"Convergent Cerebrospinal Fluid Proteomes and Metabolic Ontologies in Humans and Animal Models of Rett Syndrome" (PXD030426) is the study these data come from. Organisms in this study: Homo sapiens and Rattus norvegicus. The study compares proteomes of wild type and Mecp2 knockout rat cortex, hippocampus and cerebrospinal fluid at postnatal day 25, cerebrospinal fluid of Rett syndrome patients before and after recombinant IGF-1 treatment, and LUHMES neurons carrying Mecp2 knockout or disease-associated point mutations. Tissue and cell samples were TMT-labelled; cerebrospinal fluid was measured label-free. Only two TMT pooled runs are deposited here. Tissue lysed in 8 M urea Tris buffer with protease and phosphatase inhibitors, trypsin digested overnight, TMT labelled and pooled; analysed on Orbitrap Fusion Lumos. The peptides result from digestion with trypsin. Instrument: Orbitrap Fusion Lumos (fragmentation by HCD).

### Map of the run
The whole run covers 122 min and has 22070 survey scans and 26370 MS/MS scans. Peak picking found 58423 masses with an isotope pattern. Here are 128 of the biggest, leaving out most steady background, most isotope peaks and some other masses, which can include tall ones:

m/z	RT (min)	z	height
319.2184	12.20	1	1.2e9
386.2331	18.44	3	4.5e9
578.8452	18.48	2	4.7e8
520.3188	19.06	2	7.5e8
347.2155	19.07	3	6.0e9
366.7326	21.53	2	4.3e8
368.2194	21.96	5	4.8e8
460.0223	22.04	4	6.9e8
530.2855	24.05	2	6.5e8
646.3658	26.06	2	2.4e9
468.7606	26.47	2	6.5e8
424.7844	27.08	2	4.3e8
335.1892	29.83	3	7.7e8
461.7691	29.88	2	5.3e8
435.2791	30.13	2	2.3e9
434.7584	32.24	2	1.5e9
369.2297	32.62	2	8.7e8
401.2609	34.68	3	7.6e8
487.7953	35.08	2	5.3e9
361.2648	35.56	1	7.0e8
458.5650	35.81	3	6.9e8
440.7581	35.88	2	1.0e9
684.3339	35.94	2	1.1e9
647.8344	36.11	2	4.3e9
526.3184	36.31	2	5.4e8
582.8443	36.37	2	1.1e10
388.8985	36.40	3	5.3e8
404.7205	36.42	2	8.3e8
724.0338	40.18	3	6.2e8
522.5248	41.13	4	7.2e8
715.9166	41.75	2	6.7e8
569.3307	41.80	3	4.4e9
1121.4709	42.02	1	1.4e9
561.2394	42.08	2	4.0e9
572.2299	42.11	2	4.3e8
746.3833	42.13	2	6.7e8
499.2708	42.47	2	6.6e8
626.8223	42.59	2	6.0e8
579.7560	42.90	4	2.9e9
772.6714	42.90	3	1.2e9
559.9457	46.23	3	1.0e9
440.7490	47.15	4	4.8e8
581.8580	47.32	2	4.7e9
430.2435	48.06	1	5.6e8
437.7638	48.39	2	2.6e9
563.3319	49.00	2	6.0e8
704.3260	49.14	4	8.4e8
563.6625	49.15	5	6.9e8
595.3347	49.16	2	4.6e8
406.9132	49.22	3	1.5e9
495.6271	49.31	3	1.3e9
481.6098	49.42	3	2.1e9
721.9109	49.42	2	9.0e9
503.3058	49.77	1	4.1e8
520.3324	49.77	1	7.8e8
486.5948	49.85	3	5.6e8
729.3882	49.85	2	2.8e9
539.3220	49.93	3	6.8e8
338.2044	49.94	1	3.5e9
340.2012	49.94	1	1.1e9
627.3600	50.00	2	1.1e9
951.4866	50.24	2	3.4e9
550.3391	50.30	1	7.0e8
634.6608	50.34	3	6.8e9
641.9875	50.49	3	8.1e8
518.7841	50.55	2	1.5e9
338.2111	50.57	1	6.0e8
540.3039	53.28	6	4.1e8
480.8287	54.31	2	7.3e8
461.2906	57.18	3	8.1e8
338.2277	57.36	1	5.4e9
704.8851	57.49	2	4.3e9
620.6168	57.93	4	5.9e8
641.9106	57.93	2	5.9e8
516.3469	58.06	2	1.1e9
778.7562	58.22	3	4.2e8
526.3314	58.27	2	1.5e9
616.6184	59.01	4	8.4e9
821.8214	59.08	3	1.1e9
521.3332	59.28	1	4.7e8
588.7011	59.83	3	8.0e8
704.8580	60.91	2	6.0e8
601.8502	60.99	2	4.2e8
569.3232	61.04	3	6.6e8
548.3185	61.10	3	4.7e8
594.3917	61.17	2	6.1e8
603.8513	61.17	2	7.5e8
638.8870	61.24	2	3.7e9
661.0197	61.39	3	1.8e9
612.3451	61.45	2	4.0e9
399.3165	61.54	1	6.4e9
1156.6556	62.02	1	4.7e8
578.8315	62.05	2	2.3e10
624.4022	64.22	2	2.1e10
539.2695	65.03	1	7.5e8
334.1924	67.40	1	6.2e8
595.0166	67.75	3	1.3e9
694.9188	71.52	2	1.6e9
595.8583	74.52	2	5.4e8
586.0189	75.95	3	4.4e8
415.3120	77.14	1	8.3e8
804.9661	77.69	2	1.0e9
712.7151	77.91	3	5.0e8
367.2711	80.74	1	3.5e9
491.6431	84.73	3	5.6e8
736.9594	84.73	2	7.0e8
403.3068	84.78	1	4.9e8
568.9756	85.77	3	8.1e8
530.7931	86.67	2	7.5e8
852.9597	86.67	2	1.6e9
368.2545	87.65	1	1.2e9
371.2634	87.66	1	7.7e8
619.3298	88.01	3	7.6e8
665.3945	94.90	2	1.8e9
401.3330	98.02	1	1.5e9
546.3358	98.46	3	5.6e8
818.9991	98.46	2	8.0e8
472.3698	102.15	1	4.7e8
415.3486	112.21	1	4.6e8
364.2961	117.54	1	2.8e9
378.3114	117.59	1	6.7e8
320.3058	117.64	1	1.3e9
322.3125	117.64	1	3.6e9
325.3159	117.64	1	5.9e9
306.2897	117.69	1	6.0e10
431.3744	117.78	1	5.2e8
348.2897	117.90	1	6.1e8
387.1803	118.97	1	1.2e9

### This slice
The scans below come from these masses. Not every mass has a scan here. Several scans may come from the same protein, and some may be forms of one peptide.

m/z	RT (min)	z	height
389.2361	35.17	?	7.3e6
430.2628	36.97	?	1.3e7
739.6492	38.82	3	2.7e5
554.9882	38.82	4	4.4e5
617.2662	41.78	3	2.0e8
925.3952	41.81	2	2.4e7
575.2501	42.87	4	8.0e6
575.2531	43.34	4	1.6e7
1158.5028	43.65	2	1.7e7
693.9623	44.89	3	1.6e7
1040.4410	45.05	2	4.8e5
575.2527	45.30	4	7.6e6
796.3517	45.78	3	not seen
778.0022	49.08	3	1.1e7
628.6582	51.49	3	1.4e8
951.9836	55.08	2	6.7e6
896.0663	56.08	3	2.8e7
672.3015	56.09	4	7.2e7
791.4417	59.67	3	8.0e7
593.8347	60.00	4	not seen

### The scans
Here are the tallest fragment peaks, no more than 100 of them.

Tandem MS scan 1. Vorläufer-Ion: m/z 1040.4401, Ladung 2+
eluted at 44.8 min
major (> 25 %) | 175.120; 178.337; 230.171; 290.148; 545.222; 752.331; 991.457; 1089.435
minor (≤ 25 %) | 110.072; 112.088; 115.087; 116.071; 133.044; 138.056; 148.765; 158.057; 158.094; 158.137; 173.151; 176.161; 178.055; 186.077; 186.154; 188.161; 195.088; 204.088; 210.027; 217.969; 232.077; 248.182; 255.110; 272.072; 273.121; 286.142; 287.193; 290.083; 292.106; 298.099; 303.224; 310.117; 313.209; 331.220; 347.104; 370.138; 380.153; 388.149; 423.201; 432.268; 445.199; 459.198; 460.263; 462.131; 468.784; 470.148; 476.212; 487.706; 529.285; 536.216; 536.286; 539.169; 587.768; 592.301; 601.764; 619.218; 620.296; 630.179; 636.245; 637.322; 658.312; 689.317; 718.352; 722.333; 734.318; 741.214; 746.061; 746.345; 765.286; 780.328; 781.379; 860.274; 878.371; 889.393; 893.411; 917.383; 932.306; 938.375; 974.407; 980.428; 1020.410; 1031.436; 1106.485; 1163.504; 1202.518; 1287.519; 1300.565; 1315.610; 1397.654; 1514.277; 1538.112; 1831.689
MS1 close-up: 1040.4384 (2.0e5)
Best match: [+229.1629]-TEC[+57.0215]C[+57.0215]HGDLLEC[+57.0215]ADDR, very strong
Peak identities: y1 +R = 175.120 | y2 +D = 290.148 | y4 +AD = 476.212 | y5 +C[+57.0215] = 636.245 | y6 +E = 765.286 | y7 +L = 878.371 | y8 +L = 991.457 | y9 +D = 1106.485 | y10 +G = 1163.504 | y11 +H = 1300.565 | b1 +[+229.1629]-T = 331.220 | b2 +E = 460.263 | b3 +C[+57.0215] = 620.296 | b4 +C[+57.0215] = 780.328 | b5 +H = 917.383 | b6 +G = 974.407 | b7 +D = 1089.435 | b7(2+) = 545.222 | b8 +L = 1202.518 | b8(2+) = 601.764 | b9 +L = 1315.610 | b9(2+) = 658.312 | y1-NH3 = 158.094 | y2-NH3 = 273.121 | y3-NH3 = 388.149 | y5-NH3 = 619.218 | b7-H2O(2+) = 536.216 | a1 = 303.224 | a2 = 432.268 | a3 = 592.301 | a4 = 752.331 | a5 = 889.393 | p-H2O(2+) = 1031.436 | internal-HG = 195.088 | internal-C[+57.0215]A = 232.077 | internal-EC[+57.0215]-H2O = 272.072 | internal-GDL = 286.142 | internal-EC[+57.0215] = 290.083 | internal-C[+57.0215]H = 298.099 | internal-HGD = 310.117 | internal-C[+57.0215]AD = 347.104 | internal-HGDL = 423.201 | internal-C[+57.0215]ADD = 462.131 | internal-C[+57.0215]HGD = 470.148 | immonium H = 110.072 | immonium R-NH3 = 112.088 | immonium C(cam) = 133.044 | tag ion = 230.171

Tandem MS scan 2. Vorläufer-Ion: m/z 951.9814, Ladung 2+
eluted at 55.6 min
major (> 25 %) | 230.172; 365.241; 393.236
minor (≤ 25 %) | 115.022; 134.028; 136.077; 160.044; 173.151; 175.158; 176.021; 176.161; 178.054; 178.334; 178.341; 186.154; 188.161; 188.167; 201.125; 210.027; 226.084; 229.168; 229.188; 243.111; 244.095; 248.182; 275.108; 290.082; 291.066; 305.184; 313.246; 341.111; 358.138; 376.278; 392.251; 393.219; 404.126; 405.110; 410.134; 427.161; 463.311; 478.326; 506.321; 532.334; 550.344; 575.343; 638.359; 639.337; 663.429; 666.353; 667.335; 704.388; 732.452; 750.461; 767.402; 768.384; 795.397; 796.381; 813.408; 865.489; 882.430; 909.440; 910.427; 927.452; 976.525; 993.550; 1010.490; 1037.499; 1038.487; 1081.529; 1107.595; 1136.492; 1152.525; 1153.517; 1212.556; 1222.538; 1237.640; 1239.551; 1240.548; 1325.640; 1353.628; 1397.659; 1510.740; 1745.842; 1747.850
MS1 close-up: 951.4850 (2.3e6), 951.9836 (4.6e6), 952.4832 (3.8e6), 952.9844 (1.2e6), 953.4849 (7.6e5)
Best match: [+229.1629]-YIC[+57.0215]EN[+0.9840]QDSISSK[+229.1629], weak
Peak identities: y1 +K[+229.1629] = 376.278 | y2 +S = 463.311 | y3 +S = 550.344 | y4 +I = 663.429 | y5 +S = 750.461 | y6 +D = 865.489 | y7 +Q = 993.550 | y10 +C[+57.0215]EN[+0.9840] = 1397.659 | y11 +I = 1510.740 | b1 +[+229.1629]-Y = 393.236 | b2 +I = 506.321 | b3 +C[+57.0215] = 666.353 | b4 +E = 795.397 | b5 +N[+0.9840] = 910.427 | b6 +Q = 1038.487 | b7 +D = 1153.517 | b8 +S = 1240.548 | b9 +I = 1353.628 | y3-H2O = 532.334 | y5-H2O = 732.452 | y7-NH3 = 976.525 | b7-NH3 = 1136.492 | b8-H2O = 1222.538 | a1 = 365.241 | a2 = 478.326 | a3 = 638.359 | a4 = 767.402 | a5 = 882.430 | a6 = 1010.490 | a8 = 1212.556 | a9 = 1325.640 | internal-SI = 201.125 | internal-N[+0.9840]Q = 244.095 | internal-C[+57.0215]E = 290.082 | internal-C[+57.0215]EN[+0.9840] = 405.110 | immonium Y = 136.077 | tag ion = 230.172

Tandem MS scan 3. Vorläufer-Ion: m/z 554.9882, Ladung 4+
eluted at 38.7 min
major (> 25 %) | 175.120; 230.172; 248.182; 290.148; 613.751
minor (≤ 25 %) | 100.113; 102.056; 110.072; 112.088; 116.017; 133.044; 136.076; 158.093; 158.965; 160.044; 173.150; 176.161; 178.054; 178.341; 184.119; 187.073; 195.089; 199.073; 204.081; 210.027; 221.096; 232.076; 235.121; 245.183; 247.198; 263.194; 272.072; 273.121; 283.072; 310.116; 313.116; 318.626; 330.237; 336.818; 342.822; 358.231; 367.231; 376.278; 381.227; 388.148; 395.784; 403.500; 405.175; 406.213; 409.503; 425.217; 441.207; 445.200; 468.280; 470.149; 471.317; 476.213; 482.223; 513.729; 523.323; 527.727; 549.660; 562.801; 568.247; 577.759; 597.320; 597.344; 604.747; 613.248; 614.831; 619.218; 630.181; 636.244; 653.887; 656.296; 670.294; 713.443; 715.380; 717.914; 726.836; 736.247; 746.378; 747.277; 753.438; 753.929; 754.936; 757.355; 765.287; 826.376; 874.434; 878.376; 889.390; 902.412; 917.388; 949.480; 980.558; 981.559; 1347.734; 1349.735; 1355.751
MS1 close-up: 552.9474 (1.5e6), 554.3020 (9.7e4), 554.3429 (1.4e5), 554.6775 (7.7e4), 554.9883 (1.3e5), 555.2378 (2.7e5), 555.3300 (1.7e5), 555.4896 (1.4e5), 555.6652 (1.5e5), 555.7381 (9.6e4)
Compared with scan 1, the neutral mass is about 137.06 Da heavier. Shared peaks include that scan's y1, y2, y4, y5, y6 and y7. Moved by the same mass, divided by the ion's charge: that scan's b1 to 468.280 (b2 here), b2 to 597.320 (b3 here), b3 to 757.355 (b4 here), b4 to 917.388 (b5 here), b7(2+) to 613.751 (b8(2+) here).
Best match: [+229.1629]-HTEC[+57.0215]C[+57.0215]HGDLLEC[+57.0215]ADDR, very strong
Peak identities: y1 +R = 175.120 | y2 +D = 290.148 | y3 +D = 405.175 | y4 +A = 476.213 | y5 +C[+57.0215] = 636.244 | y5(2+) = 318.626 | y6 +E = 765.287 | y7 +L = 878.376 | b1 +[+229.1629]-H = 367.231 | b1(2+) = 184.119 | b2 +T = 468.280 | b3 +E = 597.320 | b4 +C[+57.0215] = 757.355 | b5 +C[+57.0215] = 917.388 | b6(2+) +H = 527.727 | b8(2+) +GD = 613.751 | b8(3+) = 409.503 | b9(2+) +L = 670.294 | b10(2+) +L = 726.836 | y1-NH3 = 158.093 | y2-NH3 = 273.121 | y3-NH3 = 388.148 | y5-NH3 = 619.218 | y5-NH3(2+) = 310.116 | y6-H2O = 747.277 | b8-H2O(2+) = 604.747 | a5 = 889.390 | internal-AD = 187.073 | internal-HG = 195.089 | internal-C[+57.0215]A-CO = 204.081 | internal-C[+57.0215]A = 232.076 | internal-C[+57.0215]HGD = 470.149 | immonium E = 102.056 | immonium H = 110.072 | immonium R-NH3 = 112.088 | immonium C(cam) = 133.044 | tag ion = 230.172

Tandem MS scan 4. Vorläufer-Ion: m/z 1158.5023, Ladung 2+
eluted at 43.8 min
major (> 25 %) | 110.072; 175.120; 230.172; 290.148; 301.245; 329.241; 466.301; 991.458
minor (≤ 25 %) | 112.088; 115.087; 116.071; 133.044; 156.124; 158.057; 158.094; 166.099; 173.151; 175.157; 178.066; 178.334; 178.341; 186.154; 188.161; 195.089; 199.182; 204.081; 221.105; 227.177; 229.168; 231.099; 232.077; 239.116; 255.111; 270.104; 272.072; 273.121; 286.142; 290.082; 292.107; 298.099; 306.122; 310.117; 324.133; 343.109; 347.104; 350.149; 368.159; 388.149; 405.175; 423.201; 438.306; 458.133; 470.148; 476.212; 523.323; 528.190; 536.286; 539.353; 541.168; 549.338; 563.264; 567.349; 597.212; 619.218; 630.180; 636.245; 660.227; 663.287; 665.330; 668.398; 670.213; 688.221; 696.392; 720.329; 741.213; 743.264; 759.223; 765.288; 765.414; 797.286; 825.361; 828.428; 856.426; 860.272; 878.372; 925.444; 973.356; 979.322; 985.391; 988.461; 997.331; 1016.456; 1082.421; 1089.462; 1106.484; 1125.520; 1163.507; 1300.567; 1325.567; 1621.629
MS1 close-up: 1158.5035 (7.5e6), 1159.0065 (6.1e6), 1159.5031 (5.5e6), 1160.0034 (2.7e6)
Against scan 3, the neutral mass is about 99.07 Da heavier. The peaks in common include scan 3's y1, y2, y3, y4, y5, y6 and y7. Moved by the same mass: scan 3's b1 to 466.301 (b2 here), b2 to 567.349 (b3 here), b3 to 696.392 (b4 here), b4 to 856.426 (b5 here), b5 to 1016.456 (b6 here).
Best match: [+229.1629]-VHTEC[+57.0215]C[+57.0215]HGDLLEC[+57.0215]ADDR, very strong
Peak identities: y1 +R = 175.120 | y2 +D = 290.148 | y3 +D = 405.175 | y4 +A = 476.212 | y5 +C[+57.0215] = 636.245 | y6 +E = 765.288 | y7 +L = 878.372 | y8 +L = 991.458 | y9 +D = 1106.484 | y10 +G = 1163.507 | y11 +H = 1300.567 | b1 +[+229.1629]-V = 329.241 | b2 +H = 466.301 | b3 +T = 567.349 | b4 +E = 696.392 | b5 +C[+57.0215] = 856.426 | b6 +C[+57.0215] = 1016.456 | b9 +HGD = 1325.567 | b9(2+) = 663.287 | y1-NH3 = 158.094 | y2-NH3 = 273.121 | y3-NH3 = 388.149 | y5-NH3 = 619.218 | y9-NH3 = 1089.462 | y16-H2O(2+) = 985.391 | b3-H2O = 549.338 | a1 = 301.245 | a2 = 438.306 | a3 = 539.353 | a4 = 668.398 | a5 = 828.428 | a6 = 988.461 | internal-HG = 195.089 | internal-LL-CO = 199.182 | internal-C[+57.0215]A-CO = 204.081 | internal-HT-H2O = 221.105 | internal-LL = 227.177 | internal-TE = 231.099 | internal-C[+57.0215]A = 232.077 | internal-HT = 239.116 | internal-C[+57.0215]H-CO = 270.104 | internal-EC[+57.0215]-H2O = 272.072 | internal-GDL = 286.142 | internal-EC[+57.0215] = 290.082 | internal-C[+57.0215]H = 298.099 | internal-HGD = 310.117 | internal-C[+57.0215]AD = 347.104 | internal-HTE-H2O = 350.149 | internal-HTE = 368.159 | internal-HGDL = 423.201 | internal-C[+57.0215]C[+57.0215]H = 458.133 | internal-C[+57.0215]HGD = 470.148 | internal-HTEC[+57.0215] = 528.190 | immonium H = 110.072 | immonium R-NH3 = 112.088 | immonium C(cam) = 133.044 | tag ion = 230.172

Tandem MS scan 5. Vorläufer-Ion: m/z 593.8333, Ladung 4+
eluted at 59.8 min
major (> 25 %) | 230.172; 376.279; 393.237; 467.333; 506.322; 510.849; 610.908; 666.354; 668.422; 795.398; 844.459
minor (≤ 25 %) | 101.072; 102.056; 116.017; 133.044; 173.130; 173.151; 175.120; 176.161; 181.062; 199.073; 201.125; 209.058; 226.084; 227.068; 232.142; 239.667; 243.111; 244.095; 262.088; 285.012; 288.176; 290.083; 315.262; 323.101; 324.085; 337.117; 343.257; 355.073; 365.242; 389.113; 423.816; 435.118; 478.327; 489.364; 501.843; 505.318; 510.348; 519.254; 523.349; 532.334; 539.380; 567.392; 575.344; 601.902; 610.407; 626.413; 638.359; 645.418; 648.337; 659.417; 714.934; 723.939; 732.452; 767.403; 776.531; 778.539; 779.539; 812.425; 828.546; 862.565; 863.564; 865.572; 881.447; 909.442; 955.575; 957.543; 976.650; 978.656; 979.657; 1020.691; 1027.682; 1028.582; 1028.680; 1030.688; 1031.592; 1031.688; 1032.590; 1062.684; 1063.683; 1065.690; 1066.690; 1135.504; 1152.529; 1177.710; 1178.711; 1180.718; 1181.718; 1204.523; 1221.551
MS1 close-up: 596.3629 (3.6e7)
Best match: [+229.1629]-YIC[+57.0215]ENQDSISSK[+229.1629]LK[+229.1629], very strong
Peak identities: y1 +K[+229.1629] = 376.279 | y2 +L = 489.364 | y3(2+) +K[+229.1629] = 423.816 | y4(2+) +S = 467.333 | y5 +S = 1020.691 | y5(2+) = 510.849 | y6(2+) +I = 567.392 | y7(2+) +S = 610.908 | y8(2+) +D = 668.422 | y9(2+) +Q = 732.452 | b1 +[+229.1629]-Y = 393.237 | b2 +I = 506.322 | b3 +C[+57.0215] = 666.354 | b4 +E = 795.398 | b5 +N = 909.442 | b7 +QD = 1152.529 | y5-H2O(2+) = 501.843 | y7-H2O(2+) = 601.902 | y8-H2O(2+) = 659.417 | y9-NH3(2+) = 723.939 | b3-H2O = 648.337 | b7-NH3 = 1135.504 | b8-H2O = 1221.551 | a1 = 365.242 | a2 = 478.327 | a3 = 638.359 | a4 = 767.403 | a5 = 881.447 | internal-SI-CO = 173.130 | internal-SI = 201.125 | internal-EN-H2O = 226.084 | internal-NQ = 243.111 | internal-EN = 244.095 | internal-C[+57.0215]E-CO = 262.088 | internal-C[+57.0215]E = 290.083 | internal-SSK[+229.1629] = 532.334 | internal-ISSK[+229.1629] = 645.418 | immonium Q = 101.072 | immonium E = 102.056 | immonium C(cam) = 133.044 | tag ion = 230.172

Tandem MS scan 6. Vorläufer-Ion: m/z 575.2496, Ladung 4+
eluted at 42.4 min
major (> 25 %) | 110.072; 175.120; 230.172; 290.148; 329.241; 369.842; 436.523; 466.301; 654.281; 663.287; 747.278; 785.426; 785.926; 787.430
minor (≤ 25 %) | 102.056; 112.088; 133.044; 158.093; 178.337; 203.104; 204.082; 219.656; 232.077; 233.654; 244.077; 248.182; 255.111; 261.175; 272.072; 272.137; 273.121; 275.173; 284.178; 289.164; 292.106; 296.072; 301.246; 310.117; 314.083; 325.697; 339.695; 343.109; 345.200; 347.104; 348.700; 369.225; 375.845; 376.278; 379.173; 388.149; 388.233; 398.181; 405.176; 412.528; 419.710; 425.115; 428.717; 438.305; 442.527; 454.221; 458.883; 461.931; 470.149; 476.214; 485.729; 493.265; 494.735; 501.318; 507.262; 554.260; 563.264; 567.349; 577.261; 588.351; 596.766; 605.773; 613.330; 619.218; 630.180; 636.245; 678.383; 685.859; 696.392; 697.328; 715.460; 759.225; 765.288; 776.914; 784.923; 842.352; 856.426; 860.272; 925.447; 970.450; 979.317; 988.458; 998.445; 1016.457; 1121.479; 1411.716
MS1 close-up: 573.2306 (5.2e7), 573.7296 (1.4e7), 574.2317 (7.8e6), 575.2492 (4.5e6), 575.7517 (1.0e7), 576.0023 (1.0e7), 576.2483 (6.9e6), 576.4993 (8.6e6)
Best match: no peptide assigned

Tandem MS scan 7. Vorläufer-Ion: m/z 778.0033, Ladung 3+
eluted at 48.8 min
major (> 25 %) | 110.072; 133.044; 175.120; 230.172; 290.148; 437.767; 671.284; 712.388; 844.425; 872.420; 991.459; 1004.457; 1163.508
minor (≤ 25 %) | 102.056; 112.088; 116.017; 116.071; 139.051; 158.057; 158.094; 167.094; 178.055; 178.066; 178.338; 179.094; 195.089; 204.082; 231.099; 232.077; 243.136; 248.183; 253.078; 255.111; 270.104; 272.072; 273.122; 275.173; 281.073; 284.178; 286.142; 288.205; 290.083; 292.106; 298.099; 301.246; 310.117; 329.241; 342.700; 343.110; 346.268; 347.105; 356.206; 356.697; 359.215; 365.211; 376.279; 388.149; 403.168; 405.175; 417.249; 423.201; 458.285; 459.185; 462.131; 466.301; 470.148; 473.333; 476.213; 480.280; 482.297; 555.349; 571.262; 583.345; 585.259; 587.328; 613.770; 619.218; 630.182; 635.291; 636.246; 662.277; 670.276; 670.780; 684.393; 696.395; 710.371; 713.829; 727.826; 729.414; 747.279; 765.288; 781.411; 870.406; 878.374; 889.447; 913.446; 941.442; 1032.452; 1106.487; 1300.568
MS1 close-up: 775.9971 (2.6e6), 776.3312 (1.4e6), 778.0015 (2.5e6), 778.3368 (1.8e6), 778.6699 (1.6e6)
Compared with scan 4, the neutral mass is about 16.00 Da heavier. Recurring here: that scan's y4, y5, y6, y7, y8, y9, y10 and y11. Moved by the same mass: scan 4's b2 to 482.297, b3 to 583.345, b4 to 712.388, b5 to 872.420, b6 to 1032.452.
Best match: [+229.1629]-VH[+15.9949]TEC[+57.0215]C[+57.0215]HGDLLEC[+57.0215]ADDR, moderate
Peak identities: y1 +R = 175.120 | y2 +D = 290.148 | y3 +D = 405.175 | y4 +A = 476.213 | y5 +C[+57.0215] = 636.246 | y6 +E = 765.288 | y7 +L = 878.374 | y8 +L = 991.459 | y9 +D = 1106.487 | y10 +G = 1163.508 | y11 +H = 1300.568 | b1 +[+229.1629]-V = 329.241 | b2 +H[+15.9949] = 482.297 | b3 +T = 583.345 | b4 +E = 712.388 | b4(2+) = 356.697 | b5 +C[+57.0215] = 872.420 | b6 +C[+57.0215] = 1032.452 | b7(2+) +H = 585.259 | b8(2+) +G = 613.770 | b9(2+) +D = 671.284 | b10(2+) +L = 727.826 | y1-NH3 = 158.094 | y2-NH3 = 273.122 | y3-NH3 = 388.149 | y4-NH3 = 459.185 | y5-NH3 = 619.218 | y6-H2O = 747.279 | b9-H2O(2+) = 662.277 | a1 = 301.246 | a3 = 555.349 | a4 = 684.393 | a5 = 844.425 | a6 = 1004.457 | internal-HG-CO = 167.094 | internal-HG = 195.089 | internal-C[+57.0215]A-CO = 204.082 | internal-TE = 231.099 | internal-C[+57.0215]A = 232.077 | internal-LE = 243.136 | internal-H[+15.9949]T = 255.111 | internal-C[+57.0215]H-CO = 270.104 | internal-EC[+57.0215]-H2O = 272.072 | internal-GDL = 286.142 | internal-EC[+57.0215] = 290.083 | internal-C[+57.0215]H = 298.099 | internal-HGD = 310.117 | internal-C[+57.0215]AD = 347.105 | internal-LEC[+57.0215] = 403.168 | internal-HGDL = 423.201 | internal-C[+57.0215]ADD = 462.131 | internal-C[+57.0215]HGD = 470.148 | immonium E = 102.056 | immonium H = 110.072 | immonium R-NH3 = 112.088 | immonium C(cam) = 133.044 | tag ion = 230.172

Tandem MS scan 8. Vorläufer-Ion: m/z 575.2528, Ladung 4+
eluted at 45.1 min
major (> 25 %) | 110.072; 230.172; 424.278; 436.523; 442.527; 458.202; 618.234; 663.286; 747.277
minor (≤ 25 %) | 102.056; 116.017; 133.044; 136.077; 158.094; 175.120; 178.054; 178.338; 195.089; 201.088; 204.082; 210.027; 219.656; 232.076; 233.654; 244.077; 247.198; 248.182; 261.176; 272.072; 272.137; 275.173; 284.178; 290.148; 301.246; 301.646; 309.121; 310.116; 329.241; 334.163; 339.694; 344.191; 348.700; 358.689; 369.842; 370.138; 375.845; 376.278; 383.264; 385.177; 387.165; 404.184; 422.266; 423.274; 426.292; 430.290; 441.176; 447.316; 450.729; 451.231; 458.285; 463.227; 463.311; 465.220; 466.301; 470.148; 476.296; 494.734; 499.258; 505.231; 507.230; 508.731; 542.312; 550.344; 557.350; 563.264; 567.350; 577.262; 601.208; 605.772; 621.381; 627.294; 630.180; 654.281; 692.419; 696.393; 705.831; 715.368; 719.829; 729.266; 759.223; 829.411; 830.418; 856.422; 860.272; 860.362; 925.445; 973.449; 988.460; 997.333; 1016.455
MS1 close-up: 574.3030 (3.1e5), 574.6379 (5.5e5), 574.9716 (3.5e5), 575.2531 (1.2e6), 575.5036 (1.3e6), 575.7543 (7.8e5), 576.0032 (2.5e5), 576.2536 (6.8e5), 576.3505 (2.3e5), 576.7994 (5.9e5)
Compared with scan 4, this peptide measures about 18.01 Da lighter. Shared peaks include scan 4's b2, b3, b4, b5, b6, b9(2+), y1 and y2. Moved by the same mass: scan 4's y3 to 387.165, y4 to 458.202, y5 to 618.234, y6 to 747.277, y7 to 860.362.
Best match: [+229.1629]-VHTEC[+57.0215]C[+57.0215]HGDLLEC[+57.0215]AD[-18.0106]DR, moderate / [+229.1629]-VHTEC[+57.0215]C[+57.0215]HGDLLEC[+57.0215]ADD[-18.0106]R, very weak
Peak identities for the leading candidate: y1 +R = 175.120 | y2 +D = 290.148 | y3 +D[-18.0106] = 387.165 | y4 +A = 458.202 | y5 +C[+57.0215] = 618.234 | y6 +E = 747.277 | y7 +L = 860.362 | y8 +L = 973.449 | b1 +[+229.1629]-V = 329.241 | b2 +H = 466.301 | b2(2+) = 233.654 | b3 +T = 567.350 | b3(2+) = 284.178 | b4 +E = 696.393 | b4(2+) = 348.700 | b5 +C[+57.0215] = 856.422 | b6 +C[+57.0215] = 1016.455 | b6(2+) = 508.731 | b7(2+) +H = 577.262 | b7(3+) = 385.177 | b8(2+) +G = 605.772 | b8(3+) = 404.184 | b9(2+) +D = 663.286 | b9(3+) = 442.527 | b10(2+) +L = 719.829 | y1-NH3 = 158.094 | y2-H2O = 272.137 | y3-NH3 = 370.138 | y4-NH3 = 441.176 | y5-NH3 = 601.208 | y6-H2O = 729.266 | b3-H2O(2+) = 275.173 | b4-H2O(2+) = 339.694 | b9-H2O(2+) = 654.281 | a1 = 301.246 | a6 = 988.460 | internal-HG = 195.089 | internal-C[+57.0215]A-CO = 204.082 | internal-C[+57.0215]A = 232.076 | internal-HGD = 310.116 | internal-C[+57.0215]HGD = 470.148 | immonium E = 102.056 | immonium H = 110.072 | immonium C(cam) = 133.044 | tag ion = 230.172

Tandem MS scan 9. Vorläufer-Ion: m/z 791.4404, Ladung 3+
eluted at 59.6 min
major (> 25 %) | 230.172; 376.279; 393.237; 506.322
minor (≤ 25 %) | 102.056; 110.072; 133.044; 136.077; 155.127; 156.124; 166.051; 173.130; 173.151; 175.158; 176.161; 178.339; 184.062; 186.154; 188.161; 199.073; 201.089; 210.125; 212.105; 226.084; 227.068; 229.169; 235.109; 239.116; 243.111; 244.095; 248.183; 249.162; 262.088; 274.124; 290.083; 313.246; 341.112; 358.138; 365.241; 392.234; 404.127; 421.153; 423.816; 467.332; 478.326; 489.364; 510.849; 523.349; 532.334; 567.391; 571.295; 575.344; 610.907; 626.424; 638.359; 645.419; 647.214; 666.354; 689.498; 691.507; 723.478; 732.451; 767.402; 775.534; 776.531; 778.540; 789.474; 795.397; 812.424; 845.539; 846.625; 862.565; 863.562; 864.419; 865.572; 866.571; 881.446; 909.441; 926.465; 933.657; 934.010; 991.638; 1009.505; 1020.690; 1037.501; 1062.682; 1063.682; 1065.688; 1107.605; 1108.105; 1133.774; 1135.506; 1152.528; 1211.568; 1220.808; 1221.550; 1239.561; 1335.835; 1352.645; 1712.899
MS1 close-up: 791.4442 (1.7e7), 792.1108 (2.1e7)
Same neutral mass as scan 5, in a different charge state and at about the same time. Shared peaks include that scan's y2, y3(2+), y4(2+), y5, y5(2+), y6(2+), y7(2+) and y9(2+).
Best match: [+229.1629]-YIC[+57.0215]ENQDSISSK[+229.1629]LK[+229.1629], very strong
Peak identities: y1 +K[+229.1629] = 376.279 | y2 +L = 489.364 | y3 +K[+229.1629] = 846.625 | y3(2+) = 423.816 | y4 +S = 933.657 | y4(2+) = 467.332 | y5 +S = 1020.690 | y5(2+) = 510.849 | y6 +I = 1133.774 | y6(2+) = 567.391 | y7 +S = 1220.808 | y7(2+) = 610.907 | y8 +D = 1335.835 | y9(2+) +Q = 732.451 | y10(2+) +N = 789.474 | y12(2+) +C[+57.0215]E = 934.010 | b1 +[+229.1629]-Y = 393.237 | b2 +I = 506.322 | b3 +C[+57.0215] = 666.354 | b4 +E = 795.397 | b5 +N = 909.441 | b6 +Q = 1037.501 | b7 +D = 1152.528 | b8 +S = 1239.561 | b9 +I = 1352.645 | b7-NH3 = 1135.506 | b8-H2O = 1221.550 | a1 = 365.241 | a2 = 478.326 | a3 = 638.359 | a4 = 767.402 | a5 = 881.446 | a6 = 1009.505 | a8 = 1211.568 | internal-EN-H2O = 226.084 | internal-NQ = 243.111 | internal-EN = 244.095 | internal-C[+57.0215]E-CO = 262.088 | internal-IC[+57.0215] = 274.124 | internal-C[+57.0215]E = 290.083 | internal-NQD = 358.138 | internal-C[+57.0215]EN = 404.127 | internal-SSK[+229.1629] = 532.334 | internal-ISSK[+229.1629] = 645.419 | immonium E = 102.056 | immonium C(cam) = 133.044 | immonium Y = 136.077 | tag ion = 230.172

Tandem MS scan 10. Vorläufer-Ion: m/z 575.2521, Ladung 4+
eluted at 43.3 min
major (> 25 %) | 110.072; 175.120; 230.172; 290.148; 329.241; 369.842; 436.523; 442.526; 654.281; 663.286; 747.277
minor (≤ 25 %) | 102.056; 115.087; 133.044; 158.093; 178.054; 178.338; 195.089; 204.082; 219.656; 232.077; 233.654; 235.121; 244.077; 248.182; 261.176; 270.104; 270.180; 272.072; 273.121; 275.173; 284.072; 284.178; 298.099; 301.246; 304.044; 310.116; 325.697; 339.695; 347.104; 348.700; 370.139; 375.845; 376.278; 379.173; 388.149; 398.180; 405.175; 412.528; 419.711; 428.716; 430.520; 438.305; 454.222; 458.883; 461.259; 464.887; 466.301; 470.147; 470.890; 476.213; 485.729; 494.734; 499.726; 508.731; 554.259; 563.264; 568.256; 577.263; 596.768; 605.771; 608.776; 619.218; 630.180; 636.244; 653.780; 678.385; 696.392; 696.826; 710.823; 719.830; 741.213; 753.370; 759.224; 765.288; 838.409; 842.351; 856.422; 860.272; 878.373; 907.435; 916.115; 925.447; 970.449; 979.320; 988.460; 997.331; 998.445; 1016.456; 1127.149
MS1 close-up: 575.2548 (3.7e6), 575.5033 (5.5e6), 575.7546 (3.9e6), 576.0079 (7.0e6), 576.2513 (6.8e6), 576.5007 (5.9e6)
Compared with scan 4, this peptide measures about 18.01 Da lighter. The peaks in common include that scan's b6, y1, y2, y3, y4, y5, y6 and y7. Moved by the same mass, divided by the ion's charge: that scan's b9(2+) to 654.281.
Best match: [+229.1629]-VHTEC[+57.0215]C[+57.0215]HGD[-18.0106]LLEC[+57.0215]ADDR, moderate
Peak identities: y1 +R = 175.120 | y2 +D = 290.148 | y3 +D = 405.175 | y4 +A = 476.213 | y5 +C[+57.0215] = 636.244 | y6 +E = 765.288 | y7 +L = 878.373 | b1 +[+229.1629]-V = 329.241 | b2 +H = 466.301 | b2(2+) = 233.654 | b3(2+) +T = 284.178 | b4 +E = 696.392 | b4(2+) = 348.700 | b5 +C[+57.0215] = 856.422 | b5(2+) = 428.716 | b6 +C[+57.0215] = 1016.456 | b6(2+) = 508.731 | b7(2+) +H = 577.263 | b8(2+) +G = 605.771 | b9(2+) +D[-18.0106] = 654.281 | b9(3+) = 436.523 | b10(2+) +L = 710.823 | y1-NH3 = 158.093 | y2-NH3 = 273.121 | y3-NH3 = 388.149 | y5-NH3 = 619.218 | y5-NH3(2+) = 310.116 | y6-H2O = 747.277 | b3-H2O(2+) = 275.173 | b4-H2O = 678.385 | b4-H2O(2+) = 339.695 | b5-H2O = 838.409 | b5-H2O(2+) = 419.711 | b6-H2O = 998.445 | b6-H2O(2+) = 499.726 | b7-H2O(2+) = 568.256 | b8-H2O(2+) = 596.768 | a1 = 301.246 | a2 = 438.305 | a6 = 988.460 | internal-HG = 195.089 | internal-C[+57.0215]A-CO = 204.082 | internal-C[+57.0215]A = 232.077 | internal-C[+57.0215]H-CO = 270.104 | internal-C[+57.0215]H = 298.099 | internal-C[+57.0215]AD = 347.104 | immonium E = 102.056 | immonium H = 110.072 | immonium C(cam) = 133.044 | tag ion = 230.172

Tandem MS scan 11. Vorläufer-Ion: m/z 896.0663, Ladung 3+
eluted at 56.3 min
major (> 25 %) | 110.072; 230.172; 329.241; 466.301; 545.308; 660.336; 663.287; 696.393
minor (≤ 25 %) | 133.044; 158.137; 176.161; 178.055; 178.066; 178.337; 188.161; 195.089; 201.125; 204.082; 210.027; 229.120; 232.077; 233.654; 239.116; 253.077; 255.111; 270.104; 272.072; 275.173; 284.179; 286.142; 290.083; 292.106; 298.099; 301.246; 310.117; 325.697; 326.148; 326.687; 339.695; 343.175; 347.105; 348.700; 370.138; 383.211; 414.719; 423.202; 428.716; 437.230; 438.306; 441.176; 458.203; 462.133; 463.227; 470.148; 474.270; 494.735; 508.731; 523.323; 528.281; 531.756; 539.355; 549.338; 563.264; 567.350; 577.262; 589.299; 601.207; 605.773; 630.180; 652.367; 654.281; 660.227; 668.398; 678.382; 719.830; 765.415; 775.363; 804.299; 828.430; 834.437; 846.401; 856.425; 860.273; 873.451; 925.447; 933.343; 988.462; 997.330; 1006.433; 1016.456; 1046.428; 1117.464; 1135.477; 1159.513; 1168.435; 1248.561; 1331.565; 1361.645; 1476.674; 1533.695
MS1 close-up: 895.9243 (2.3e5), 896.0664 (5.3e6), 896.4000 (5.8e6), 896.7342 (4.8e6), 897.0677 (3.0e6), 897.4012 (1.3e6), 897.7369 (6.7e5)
Compared with scan 4, the neutral mass is about 370.19 Da heavier. Recurring here: scan 4's b1, b2, b3, b4, b5, b6 and b9(2+). Shifted by that mass: that scan's y1 to 545.308 (y5 here), y2 to 660.336 (y6 here), y3 to 775.363 (y7 here), y4 to 846.401 (y8 here), y5 to 1006.433 (y9 here).
Best match: [+229.1629]-VHTEC[+57.0215]C[+57.0215]HGDLLEC[+57.0215]ADDRADLA, very strong
Peak identities: y5 = 545.308 | y6 +D = 660.336 | y7 +D = 775.363 | y8 +A = 846.401 | y9 +C[+57.0215] = 1006.433 | y10 +E = 1135.477 | y11 +L = 1248.561 | y12 +L = 1361.645 | y13 +D = 1476.674 | y14 +G = 1533.695 | b1 +[+229.1629]-V = 329.241 | b2 +H = 466.301 | b2(2+) = 233.654 | b3 +T = 567.350 | b3(2+) = 284.179 | b4 +E = 696.393 | b4(2+) = 348.700 | b5 +C[+57.0215] = 856.425 | b5(2+) = 428.716 | b6 +C[+57.0215] = 1016.456 | b6(2+) = 508.731 | b7(2+) +H = 577.262 | b8(2+) +G = 605.773 | b9(2+) +D = 663.287 | b10(2+) +L = 719.830 | y5-NH3 = 528.281 | y10-H2O = 1117.464 | b3-H2O = 549.338 | b3-H2O(2+) = 275.173 | b4-H2O = 678.382 | b4-H2O(2+) = 339.695 | b9-H2O(2+) = 654.281 | a1 = 301.246 | a2 = 438.306 | a3 = 539.355 | a4 = 668.398 | a5 = 828.430 | a6 = 988.462 | internal-HG = 195.089 | internal-DL-CO = 201.125 | internal-C[+57.0215]A-CO = 204.082 | internal-DL = 229.120 | internal-C[+57.0215]A = 232.077 | internal-HT = 239.116 | internal-C[+57.0215]H-CO = 270.104 | internal-EC[+57.0215]-H2O = 272.072 | internal-GDL = 286.142 | internal-EC[+57.0215] = 290.083 | internal-C[+57.0215]H = 298.099 | internal-HGD = 310.117 | internal-DRA = 343.175 | internal-C[+57.0215]AD = 347.105 | internal-HGDL = 423.202 | internal-ADDR = 458.203 | internal-C[+57.0215]ADD = 462.133 | internal-C[+57.0215]HGD = 470.148 | immonium H = 110.072 | immonium C(cam) = 133.044 | tag ion = 230.172

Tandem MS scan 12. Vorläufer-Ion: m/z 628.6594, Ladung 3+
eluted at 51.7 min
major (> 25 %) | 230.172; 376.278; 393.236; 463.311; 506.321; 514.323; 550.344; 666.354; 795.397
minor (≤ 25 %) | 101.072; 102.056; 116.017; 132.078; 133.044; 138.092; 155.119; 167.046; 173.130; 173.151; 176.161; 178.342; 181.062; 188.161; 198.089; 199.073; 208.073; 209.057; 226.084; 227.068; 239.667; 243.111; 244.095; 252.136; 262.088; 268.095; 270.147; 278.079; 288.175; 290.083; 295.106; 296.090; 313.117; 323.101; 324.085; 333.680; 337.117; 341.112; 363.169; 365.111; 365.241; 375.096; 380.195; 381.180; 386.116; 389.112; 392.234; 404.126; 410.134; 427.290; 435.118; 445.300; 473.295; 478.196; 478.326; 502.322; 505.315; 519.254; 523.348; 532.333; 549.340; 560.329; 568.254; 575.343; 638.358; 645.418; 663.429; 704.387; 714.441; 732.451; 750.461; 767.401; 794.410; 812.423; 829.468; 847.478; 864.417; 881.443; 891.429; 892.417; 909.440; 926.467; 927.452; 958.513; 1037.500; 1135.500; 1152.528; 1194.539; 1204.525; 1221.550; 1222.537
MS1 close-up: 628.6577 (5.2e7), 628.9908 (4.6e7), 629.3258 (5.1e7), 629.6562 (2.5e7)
Compared with scan 9, this peptide measures about 488.34 Da lighter. Shared peaks include that scan's b1, b2, b3, b4, b5, b6, b7 and y1. Shifted by that mass: scan 9's y7 to 732.451 (y5 here), y8 to 847.478 (y6 here).
Best match: [+229.1629]-YIC[+57.0215]ENQDS[-18.0106]ISSK[+229.1629], strong
Peak identities: y1 +K[+229.1629] = 376.278 | y2 +S = 463.311 | y3 +S = 550.344 | y4 +I = 663.429 | y5 +S[-18.0106] = 732.451 | y6 +D = 847.478 | b1 +[+229.1629]-Y = 393.236 | b2 +I = 506.321 | b3 +C[+57.0215] = 666.354 | b4 +E = 795.397 | b5 +N = 909.440 | b6 +Q = 1037.500 | b7 +D = 1152.528 | b8 +S[-18.0106] = 1221.550 | y2-H2O = 445.300 | y3-H2O = 532.333 | y4-H2O = 645.418 | y5-H2O = 714.441 | y6-H2O = 829.468 | y7-NH3 = 958.513 | b5-H2O = 891.429 | b5-NH3 = 892.417 | b7-NH3 = 1135.500 | b8-NH3 = 1204.525 | a1 = 365.241 | a2 = 478.326 | a3 = 638.358 | a4 = 767.401 | a5 = 881.443 | internal-EN-H2O = 226.084 | internal-NQ = 243.111 | internal-EN = 244.095 | internal-S[-18.0106]IS-H2O = 252.136 | internal-C[+57.0215]E-CO = 262.088 | internal-S[-18.0106]IS = 270.147 | internal-C[+57.0215]E = 290.083 | internal-QDS[-18.0106]-H2O = 295.106 | internal-QDS[-18.0106] = 313.117 | internal-C[+57.0215]EN-H2O = 386.116 | internal-C[+57.0215]EN = 404.126 | immonium Q = 101.072 | immonium E = 102.056 | immonium C(cam) = 133.044 | tag ion = 230.172

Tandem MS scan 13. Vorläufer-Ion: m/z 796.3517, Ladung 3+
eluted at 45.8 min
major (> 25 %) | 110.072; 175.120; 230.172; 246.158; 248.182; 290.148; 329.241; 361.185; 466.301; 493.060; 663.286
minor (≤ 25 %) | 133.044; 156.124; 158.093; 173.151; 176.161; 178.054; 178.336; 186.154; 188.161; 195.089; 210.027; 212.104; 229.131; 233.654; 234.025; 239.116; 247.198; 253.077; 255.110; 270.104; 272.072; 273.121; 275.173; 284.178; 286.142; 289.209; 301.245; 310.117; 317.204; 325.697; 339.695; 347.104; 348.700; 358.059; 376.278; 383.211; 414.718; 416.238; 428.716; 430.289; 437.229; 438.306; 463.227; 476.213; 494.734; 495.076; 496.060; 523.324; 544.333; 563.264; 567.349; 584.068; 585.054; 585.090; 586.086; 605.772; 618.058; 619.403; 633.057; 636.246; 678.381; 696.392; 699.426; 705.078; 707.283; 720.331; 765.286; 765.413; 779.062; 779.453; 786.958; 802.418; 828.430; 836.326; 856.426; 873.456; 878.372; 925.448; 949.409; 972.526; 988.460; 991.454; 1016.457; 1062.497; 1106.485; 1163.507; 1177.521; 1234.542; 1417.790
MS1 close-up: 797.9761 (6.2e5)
Compared with scan 4, this peptide measures about 71.04 Da heavier. The peaks in common include scan 4's b1, b2, b3, b4, b5, b6 and b9(2+). Shifted by that mass: that scan's y1 to 246.158 (y2 here), y2 to 361.185 (y3 here), y3 to 476.213 (y4 here), y5 to 707.283 (y6 here), y6 to 836.326 (y7 here).
Best match: [+229.1629]-VHTEC[+57.0215]C[+57.0215]HGDLLEC[+57.0215]ADDRA, very strong
Peak identities: y2 +RA = 246.158 | y3 +D = 361.185 | y4 +D = 476.213 | y6 +C[+57.0215]A = 707.283 | y7 +E = 836.326 | y8 +L = 949.409 | y9 +L = 1062.497 | y10 +D = 1177.521 | y11 +G = 1234.542 | b1 +[+229.1629]-V = 329.241 | b2 +H = 466.301 | b2(2+) = 233.654 | b3 +T = 567.349 | b3(2+) = 284.178 | b4 +E = 696.392 | b4(2+) = 348.700 | b5 +C[+57.0215] = 856.426 | b5(2+) = 428.716 | b6 +C[+57.0215] = 1016.457 | b8(2+) +HG = 605.772 | b9(2+) +D = 663.286 | y2-NH3 = 229.131 | b3-H2O(2+) = 275.173 | b4-H2O = 678.381 | b4-H2O(2+) = 339.695 | a1 = 301.245 | a2 = 438.306 | a5 = 828.430 | a6 = 988.460 | internal-GDL = 286.142 | internal-HGD = 310.117 | internal-C[+57.0215]AD = 347.104 | immonium H = 110.072 | immonium C(cam) = 133.044 | tag ion = 230.172

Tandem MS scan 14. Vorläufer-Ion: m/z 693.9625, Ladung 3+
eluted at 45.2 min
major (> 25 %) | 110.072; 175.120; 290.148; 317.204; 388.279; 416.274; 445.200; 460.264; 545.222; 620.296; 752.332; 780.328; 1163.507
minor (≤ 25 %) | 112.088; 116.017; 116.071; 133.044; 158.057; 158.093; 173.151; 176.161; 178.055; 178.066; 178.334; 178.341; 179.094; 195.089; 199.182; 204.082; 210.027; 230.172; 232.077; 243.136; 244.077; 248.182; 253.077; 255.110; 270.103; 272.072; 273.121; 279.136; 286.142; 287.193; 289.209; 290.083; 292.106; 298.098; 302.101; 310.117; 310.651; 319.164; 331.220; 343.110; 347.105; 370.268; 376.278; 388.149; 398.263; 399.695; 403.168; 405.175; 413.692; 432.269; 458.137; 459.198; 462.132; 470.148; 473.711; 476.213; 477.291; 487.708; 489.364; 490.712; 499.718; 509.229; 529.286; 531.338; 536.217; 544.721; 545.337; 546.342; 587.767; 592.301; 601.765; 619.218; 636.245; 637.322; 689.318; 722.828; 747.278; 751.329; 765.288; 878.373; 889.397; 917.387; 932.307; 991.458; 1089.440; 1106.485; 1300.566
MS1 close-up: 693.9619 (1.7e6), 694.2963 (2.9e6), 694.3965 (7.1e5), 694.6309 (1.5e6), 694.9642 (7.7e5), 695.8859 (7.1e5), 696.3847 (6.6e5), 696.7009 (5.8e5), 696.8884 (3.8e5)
The same neutral mass as scan 1, at another charge and at about the same time. Shared peaks include that scan's y4, y5, y6, y7, y8, y9, y10 and y11.
Best match: [+229.1629]-TEC[+57.0215]C[+57.0215]HGDLLEC[+57.0215]ADDR, very strong
Peak identities: y1 +R = 175.120 | y2 +D = 290.148 | y3 +D = 405.175 | y4 +A = 476.213 | y5 +C[+57.0215] = 636.245 | y6 +E = 765.288 | y7 +L = 878.373 | y8 +L = 991.458 | y9 +D = 1106.485 | y10 +G = 1163.507 | y11 +H = 1300.566 | b1 +[+229.1629]-T = 331.220 | b2 +E = 460.264 | b3 +C[+57.0215] = 620.296 | b4 +C[+57.0215] = 780.328 | b5 +H = 917.387 | b5(2+) = 459.198 | b6(2+) +G = 487.708 | b7 +D = 1089.440 | b7(2+) = 545.222 | b8(2+) +L = 601.765 | b10(2+) +LE = 722.828 | y1-NH3 = 158.093 | y2-NH3 = 273.121 | y3-NH3 = 388.149 | y5-NH3 = 619.218 | y6-H2O = 747.278 | b7-H2O(2+) = 536.217 | a2 = 432.269 | a3 = 592.301 | a4 = 752.332 | a5 = 889.397 | internal-HG = 195.089 | internal-C[+57.0215]A-CO = 204.082 | internal-C[+57.0215]A = 232.077 | internal-LE = 243.136 | internal-C[+57.0215]H-CO = 270.103 | internal-EC[+57.0215]-H2O = 272.072 | internal-GDL = 286.142 | internal-EC[+57.0215] = 290.083 | internal-C[+57.0215]H = 298.098 | internal-ADD = 302.101 | internal-HGD = 310.117 | internal-C[+57.0215]AD = 347.105 | internal-LEC[+57.0215] = 403.168 | internal-C[+57.0215]ADD = 462.132 | internal-C[+57.0215]HGD = 470.148 | immonium H = 110.072 | immonium R-NH3 = 112.088 | immonium C(cam) = 133.044 | tag ion = 230.172

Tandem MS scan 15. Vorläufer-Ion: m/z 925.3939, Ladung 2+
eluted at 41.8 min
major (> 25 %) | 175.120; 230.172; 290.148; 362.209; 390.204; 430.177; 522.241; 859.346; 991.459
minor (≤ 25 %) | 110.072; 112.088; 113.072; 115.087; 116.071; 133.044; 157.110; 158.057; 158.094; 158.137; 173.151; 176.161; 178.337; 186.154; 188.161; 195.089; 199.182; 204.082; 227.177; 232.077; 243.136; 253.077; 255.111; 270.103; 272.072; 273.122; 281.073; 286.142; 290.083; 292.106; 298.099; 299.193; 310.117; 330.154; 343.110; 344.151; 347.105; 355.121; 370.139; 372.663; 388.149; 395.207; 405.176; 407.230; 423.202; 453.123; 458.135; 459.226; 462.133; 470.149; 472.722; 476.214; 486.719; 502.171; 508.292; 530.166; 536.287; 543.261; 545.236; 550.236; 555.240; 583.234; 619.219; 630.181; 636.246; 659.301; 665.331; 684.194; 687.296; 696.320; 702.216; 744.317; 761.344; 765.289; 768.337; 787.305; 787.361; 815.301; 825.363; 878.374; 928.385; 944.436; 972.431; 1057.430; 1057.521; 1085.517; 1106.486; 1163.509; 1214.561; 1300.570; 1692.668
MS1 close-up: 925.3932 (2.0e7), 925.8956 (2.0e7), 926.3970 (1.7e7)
Relative to scan 1, the neutral mass is about 230.09 Da lighter. Shared peaks include that scan's y4, y5, y6, y7, y8, y9, y10 and y11. Moved by the same mass: scan 1's b3 to 390.204 (b1 here), b4 to 550.236 (b2 here), b5 to 687.296 (b3 here), b6 to 744.317 (b4 here), b7 to 859.346 (b5 here).
Best match: [+229.1629]-C[+57.0215]C[+57.0215]HGDLLEC[+57.0215]ADDR, very strong
Peak identities: y1 +R = 175.120 | y2 +D = 290.148 | y3 +D = 405.176 | y4 +A = 476.214 | y5 +C[+57.0215] = 636.246 | y6 +E = 765.289 | y7 +L = 878.374 | y8 +L = 991.459 | y9 +D = 1106.486 | y10 +G = 1163.509 | y11 +H = 1300.570 | b1 +[+229.1629]-C[+57.0215] = 390.204 | b2 +C[+57.0215] = 550.236 | b3 +H = 687.296 | b4 +G = 744.317 | b5 +D = 859.346 | b6 +L = 972.431 | b6(2+) = 486.719 | b7 +L = 1085.517 | b7(2+) = 543.261 | b8 +E = 1214.561 | y1-H2O = 157.110 | y1-NH3 = 158.094 | y2-NH3 = 273.122 | y3-NH3 = 388.149 | y5-NH3 = 619.219 | y9-NH3(2+) = 545.236 | a1 = 362.209 | a2 = 522.241 | a3 = 659.301 | a6 = 944.436 | a7 = 1057.521 | internal-HG = 195.089 | internal-LL-CO = 199.182 | internal-C[+57.0215]A-CO = 204.082 | internal-LL = 227.177 | internal-C[+57.0215]A = 232.077 | internal-LE = 243.136 | internal-C[+57.0215]H-CO = 270.103 | internal-EC[+57.0215]-H2O = 272.072 | internal-GDL = 286.142 | internal-EC[+57.0215] = 290.083 | internal-C[+57.0215]H = 298.099 | internal-HGD = 310.117 | internal-C[+57.0215]AD = 347.105 | internal-C[+57.0215]HG = 355.121 | internal-HGDL = 423.202 | internal-C[+57.0215]ADD = 462.133 | internal-C[+57.0215]HGD = 470.149 | immonium H = 110.072 | immonium R-NH3 = 112.088 | immonium C(cam) = 133.044 | tag ion = 230.172

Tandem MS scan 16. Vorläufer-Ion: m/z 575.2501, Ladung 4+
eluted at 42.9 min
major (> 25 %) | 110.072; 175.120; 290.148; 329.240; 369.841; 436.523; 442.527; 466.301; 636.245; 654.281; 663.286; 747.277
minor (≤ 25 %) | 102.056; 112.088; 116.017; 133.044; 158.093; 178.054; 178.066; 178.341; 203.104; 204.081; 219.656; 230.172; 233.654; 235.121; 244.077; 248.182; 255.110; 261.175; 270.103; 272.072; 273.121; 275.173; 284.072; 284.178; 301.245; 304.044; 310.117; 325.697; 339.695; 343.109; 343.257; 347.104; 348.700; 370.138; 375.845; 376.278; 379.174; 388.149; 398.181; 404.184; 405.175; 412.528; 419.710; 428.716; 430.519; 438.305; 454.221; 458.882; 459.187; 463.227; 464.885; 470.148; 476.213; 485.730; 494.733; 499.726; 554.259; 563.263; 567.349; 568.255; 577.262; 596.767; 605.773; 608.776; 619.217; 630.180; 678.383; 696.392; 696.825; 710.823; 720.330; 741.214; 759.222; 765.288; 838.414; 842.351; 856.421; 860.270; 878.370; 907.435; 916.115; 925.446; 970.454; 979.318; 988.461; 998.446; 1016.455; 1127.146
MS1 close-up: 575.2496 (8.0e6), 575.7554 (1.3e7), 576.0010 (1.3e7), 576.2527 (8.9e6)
Relative to scan 4, this peptide measures about 18.02 Da lighter. Shared peaks include scan 4's b6, y1, y2, y3, y4, y5, y6 and y7. Moved by the same mass, divided by the ion's charge: scan 4's b9(2+) to 654.281.
Best match: [+229.1629]-VHTEC[+57.0215]C[+57.0215]HGD[-18.0106]LLEC[+57.0215]ADDR, moderate / [+229.1629]-VHTE[-18.0106]C[+57.0215]C[+57.0215]HGDLLEC[+57.0215]ADDR, very weak
Peak identities for the leading candidate: y1 +R = 175.120 | y2 +D = 290.148 | y3 +D = 405.175 | y4 +A = 476.213 | y5 +C[+57.0215] = 636.245 | y6 +E = 765.288 | y7 +L = 878.370 | b1 +[+229.1629]-V = 329.240 | b2 +H = 466.301 | b2(2+) = 233.654 | b3 +T = 567.349 | b3(2+) = 284.178 | b4 +E = 696.392 | b4(2+) = 348.700 | b5 +C[+57.0215] = 856.421 | b5(2+) = 428.716 | b6 +C[+57.0215] = 1016.455 | b7(2+) +H = 577.262 | b8(2+) +G = 605.773 | b8(3+) = 404.184 | b9(2+) +D[-18.0106] = 654.281 | b9(3+) = 436.523 | b10(2+) +L = 710.823 | y1-NH3 = 158.093 | y2-NH3 = 273.121 | y3-NH3 = 388.149 | y4-NH3 = 459.187 | y5-NH3 = 619.217 | y5-NH3(2+) = 310.117 | y6-H2O = 747.277 | b3-H2O(2+) = 275.173 | b4-H2O = 678.383 | b4-H2O(2+) = 339.695 | b5-H2O = 838.414 | b5-H2O(2+) = 419.710 | b6-H2O = 998.446 | b6-H2O(2+) = 499.726 | b7-H2O(2+) = 568.255 | b8-H2O(2+) = 596.767 | a1 = 301.245 | a2 = 438.305 | a6 = 988.461 | internal-C[+57.0215]AD = 347.104 | immonium E = 102.056 | immonium H = 110.072 | immonium R-NH3 = 112.088 | immonium C(cam) = 133.044 | tag ion = 230.172

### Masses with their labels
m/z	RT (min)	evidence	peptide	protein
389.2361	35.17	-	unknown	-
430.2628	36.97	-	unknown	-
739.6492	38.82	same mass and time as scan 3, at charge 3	[+229.1629]-HTEC[+57.0215]C[+57.0215]HGDLLEC[+57.0215]ADDR	ALB
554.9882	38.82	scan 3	[+229.1629]-HTEC[+57.0215]C[+57.0215]HGDLLEC[+57.0215]ADDR	ALB
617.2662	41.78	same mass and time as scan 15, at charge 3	[+229.1629]-C[+57.0215]C[+57.0215]HGDLLEC[+57.0215]ADDR	ALB
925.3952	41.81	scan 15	[+229.1629]-C[+57.0215]C[+57.0215]HGDLLEC[+57.0215]ADDR	ALB
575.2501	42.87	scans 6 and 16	[+229.1629]-VHTEC[+57.0215]C[+57.0215]HGD[-18.0106]LLEC[+57.0215]ADDR (site uncertain)	ALB
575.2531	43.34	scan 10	[+229.1629]-VHTEC[+57.0215]C[+57.0215]HGD[-18.0106]LLEC[+57.0215]ADDR (uncertain)	ALB, if the peptide is right
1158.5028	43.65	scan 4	[+229.1629]-VHTEC[+57.0215]C[+57.0215]HGDLLEC[+57.0215]ADDR	ALB
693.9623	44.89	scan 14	[+229.1629]-TEC[+57.0215]C[+57.0215]HGDLLEC[+57.0215]ADDR	ALB
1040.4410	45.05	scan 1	[+229.1629]-TEC[+57.0215]C[+57.0215]HGDLLEC[+57.0215]ADDR	ALB
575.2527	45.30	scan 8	[+229.1629]-VHTEC[+57.0215]C[+57.0215]HGDLLEC[+57.0215]AD[-18.0106]DR (site uncertain)	ALB
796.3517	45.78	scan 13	[+229.1629]-VHTEC[+57.0215]C[+57.0215]HGDLLEC[+57.0215]ADDRA	ALB
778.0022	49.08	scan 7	[+229.1629]-VH[+15.9949]TEC[+57.0215]C[+57.0215]HGDLLEC[+57.0215]ADDR (uncertain)	ALB, if the peptide is right
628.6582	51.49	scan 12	[+229.1629]-YIC[+57.0215]ENQDS[-18.0106]ISSK[+229.1629]	ALB
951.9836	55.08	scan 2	[+229.1629]-YIC[+57.0215]EN[+0.9840]QDSISSK[+229.1629] (uncertain)	ALB, if the peptide is right
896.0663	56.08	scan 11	[+229.1629]-VHTEC[+57.0215]C[+57.0215]HGDLLEC[+57.0215]ADDRADLA	ALB
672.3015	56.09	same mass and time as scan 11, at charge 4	[+229.1629]-VHTEC[+57.0215]C[+57.0215]HGDLLEC[+57.0215]ADDRADLA	ALB
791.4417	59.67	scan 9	[+229.1629]-YIC[+57.0215]ENQDSISSK[+229.1629]LK[+229.1629]	ALB
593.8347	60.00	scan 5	[+229.1629]-YIC[+57.0215]ENQDSISSK[+229.1629]LK[+229.1629]	ALB

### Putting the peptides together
- Scans 1, 3, 4, 5, 8, 9, 11, 12, 13, 14, 15 and 16: 8 peptides of Albumin (ALB, P02768, Homo sapiens). These scans cover residues 265-285 and 287-300 of its 609 residues. Scans 2, 7 and 10 may belong here too.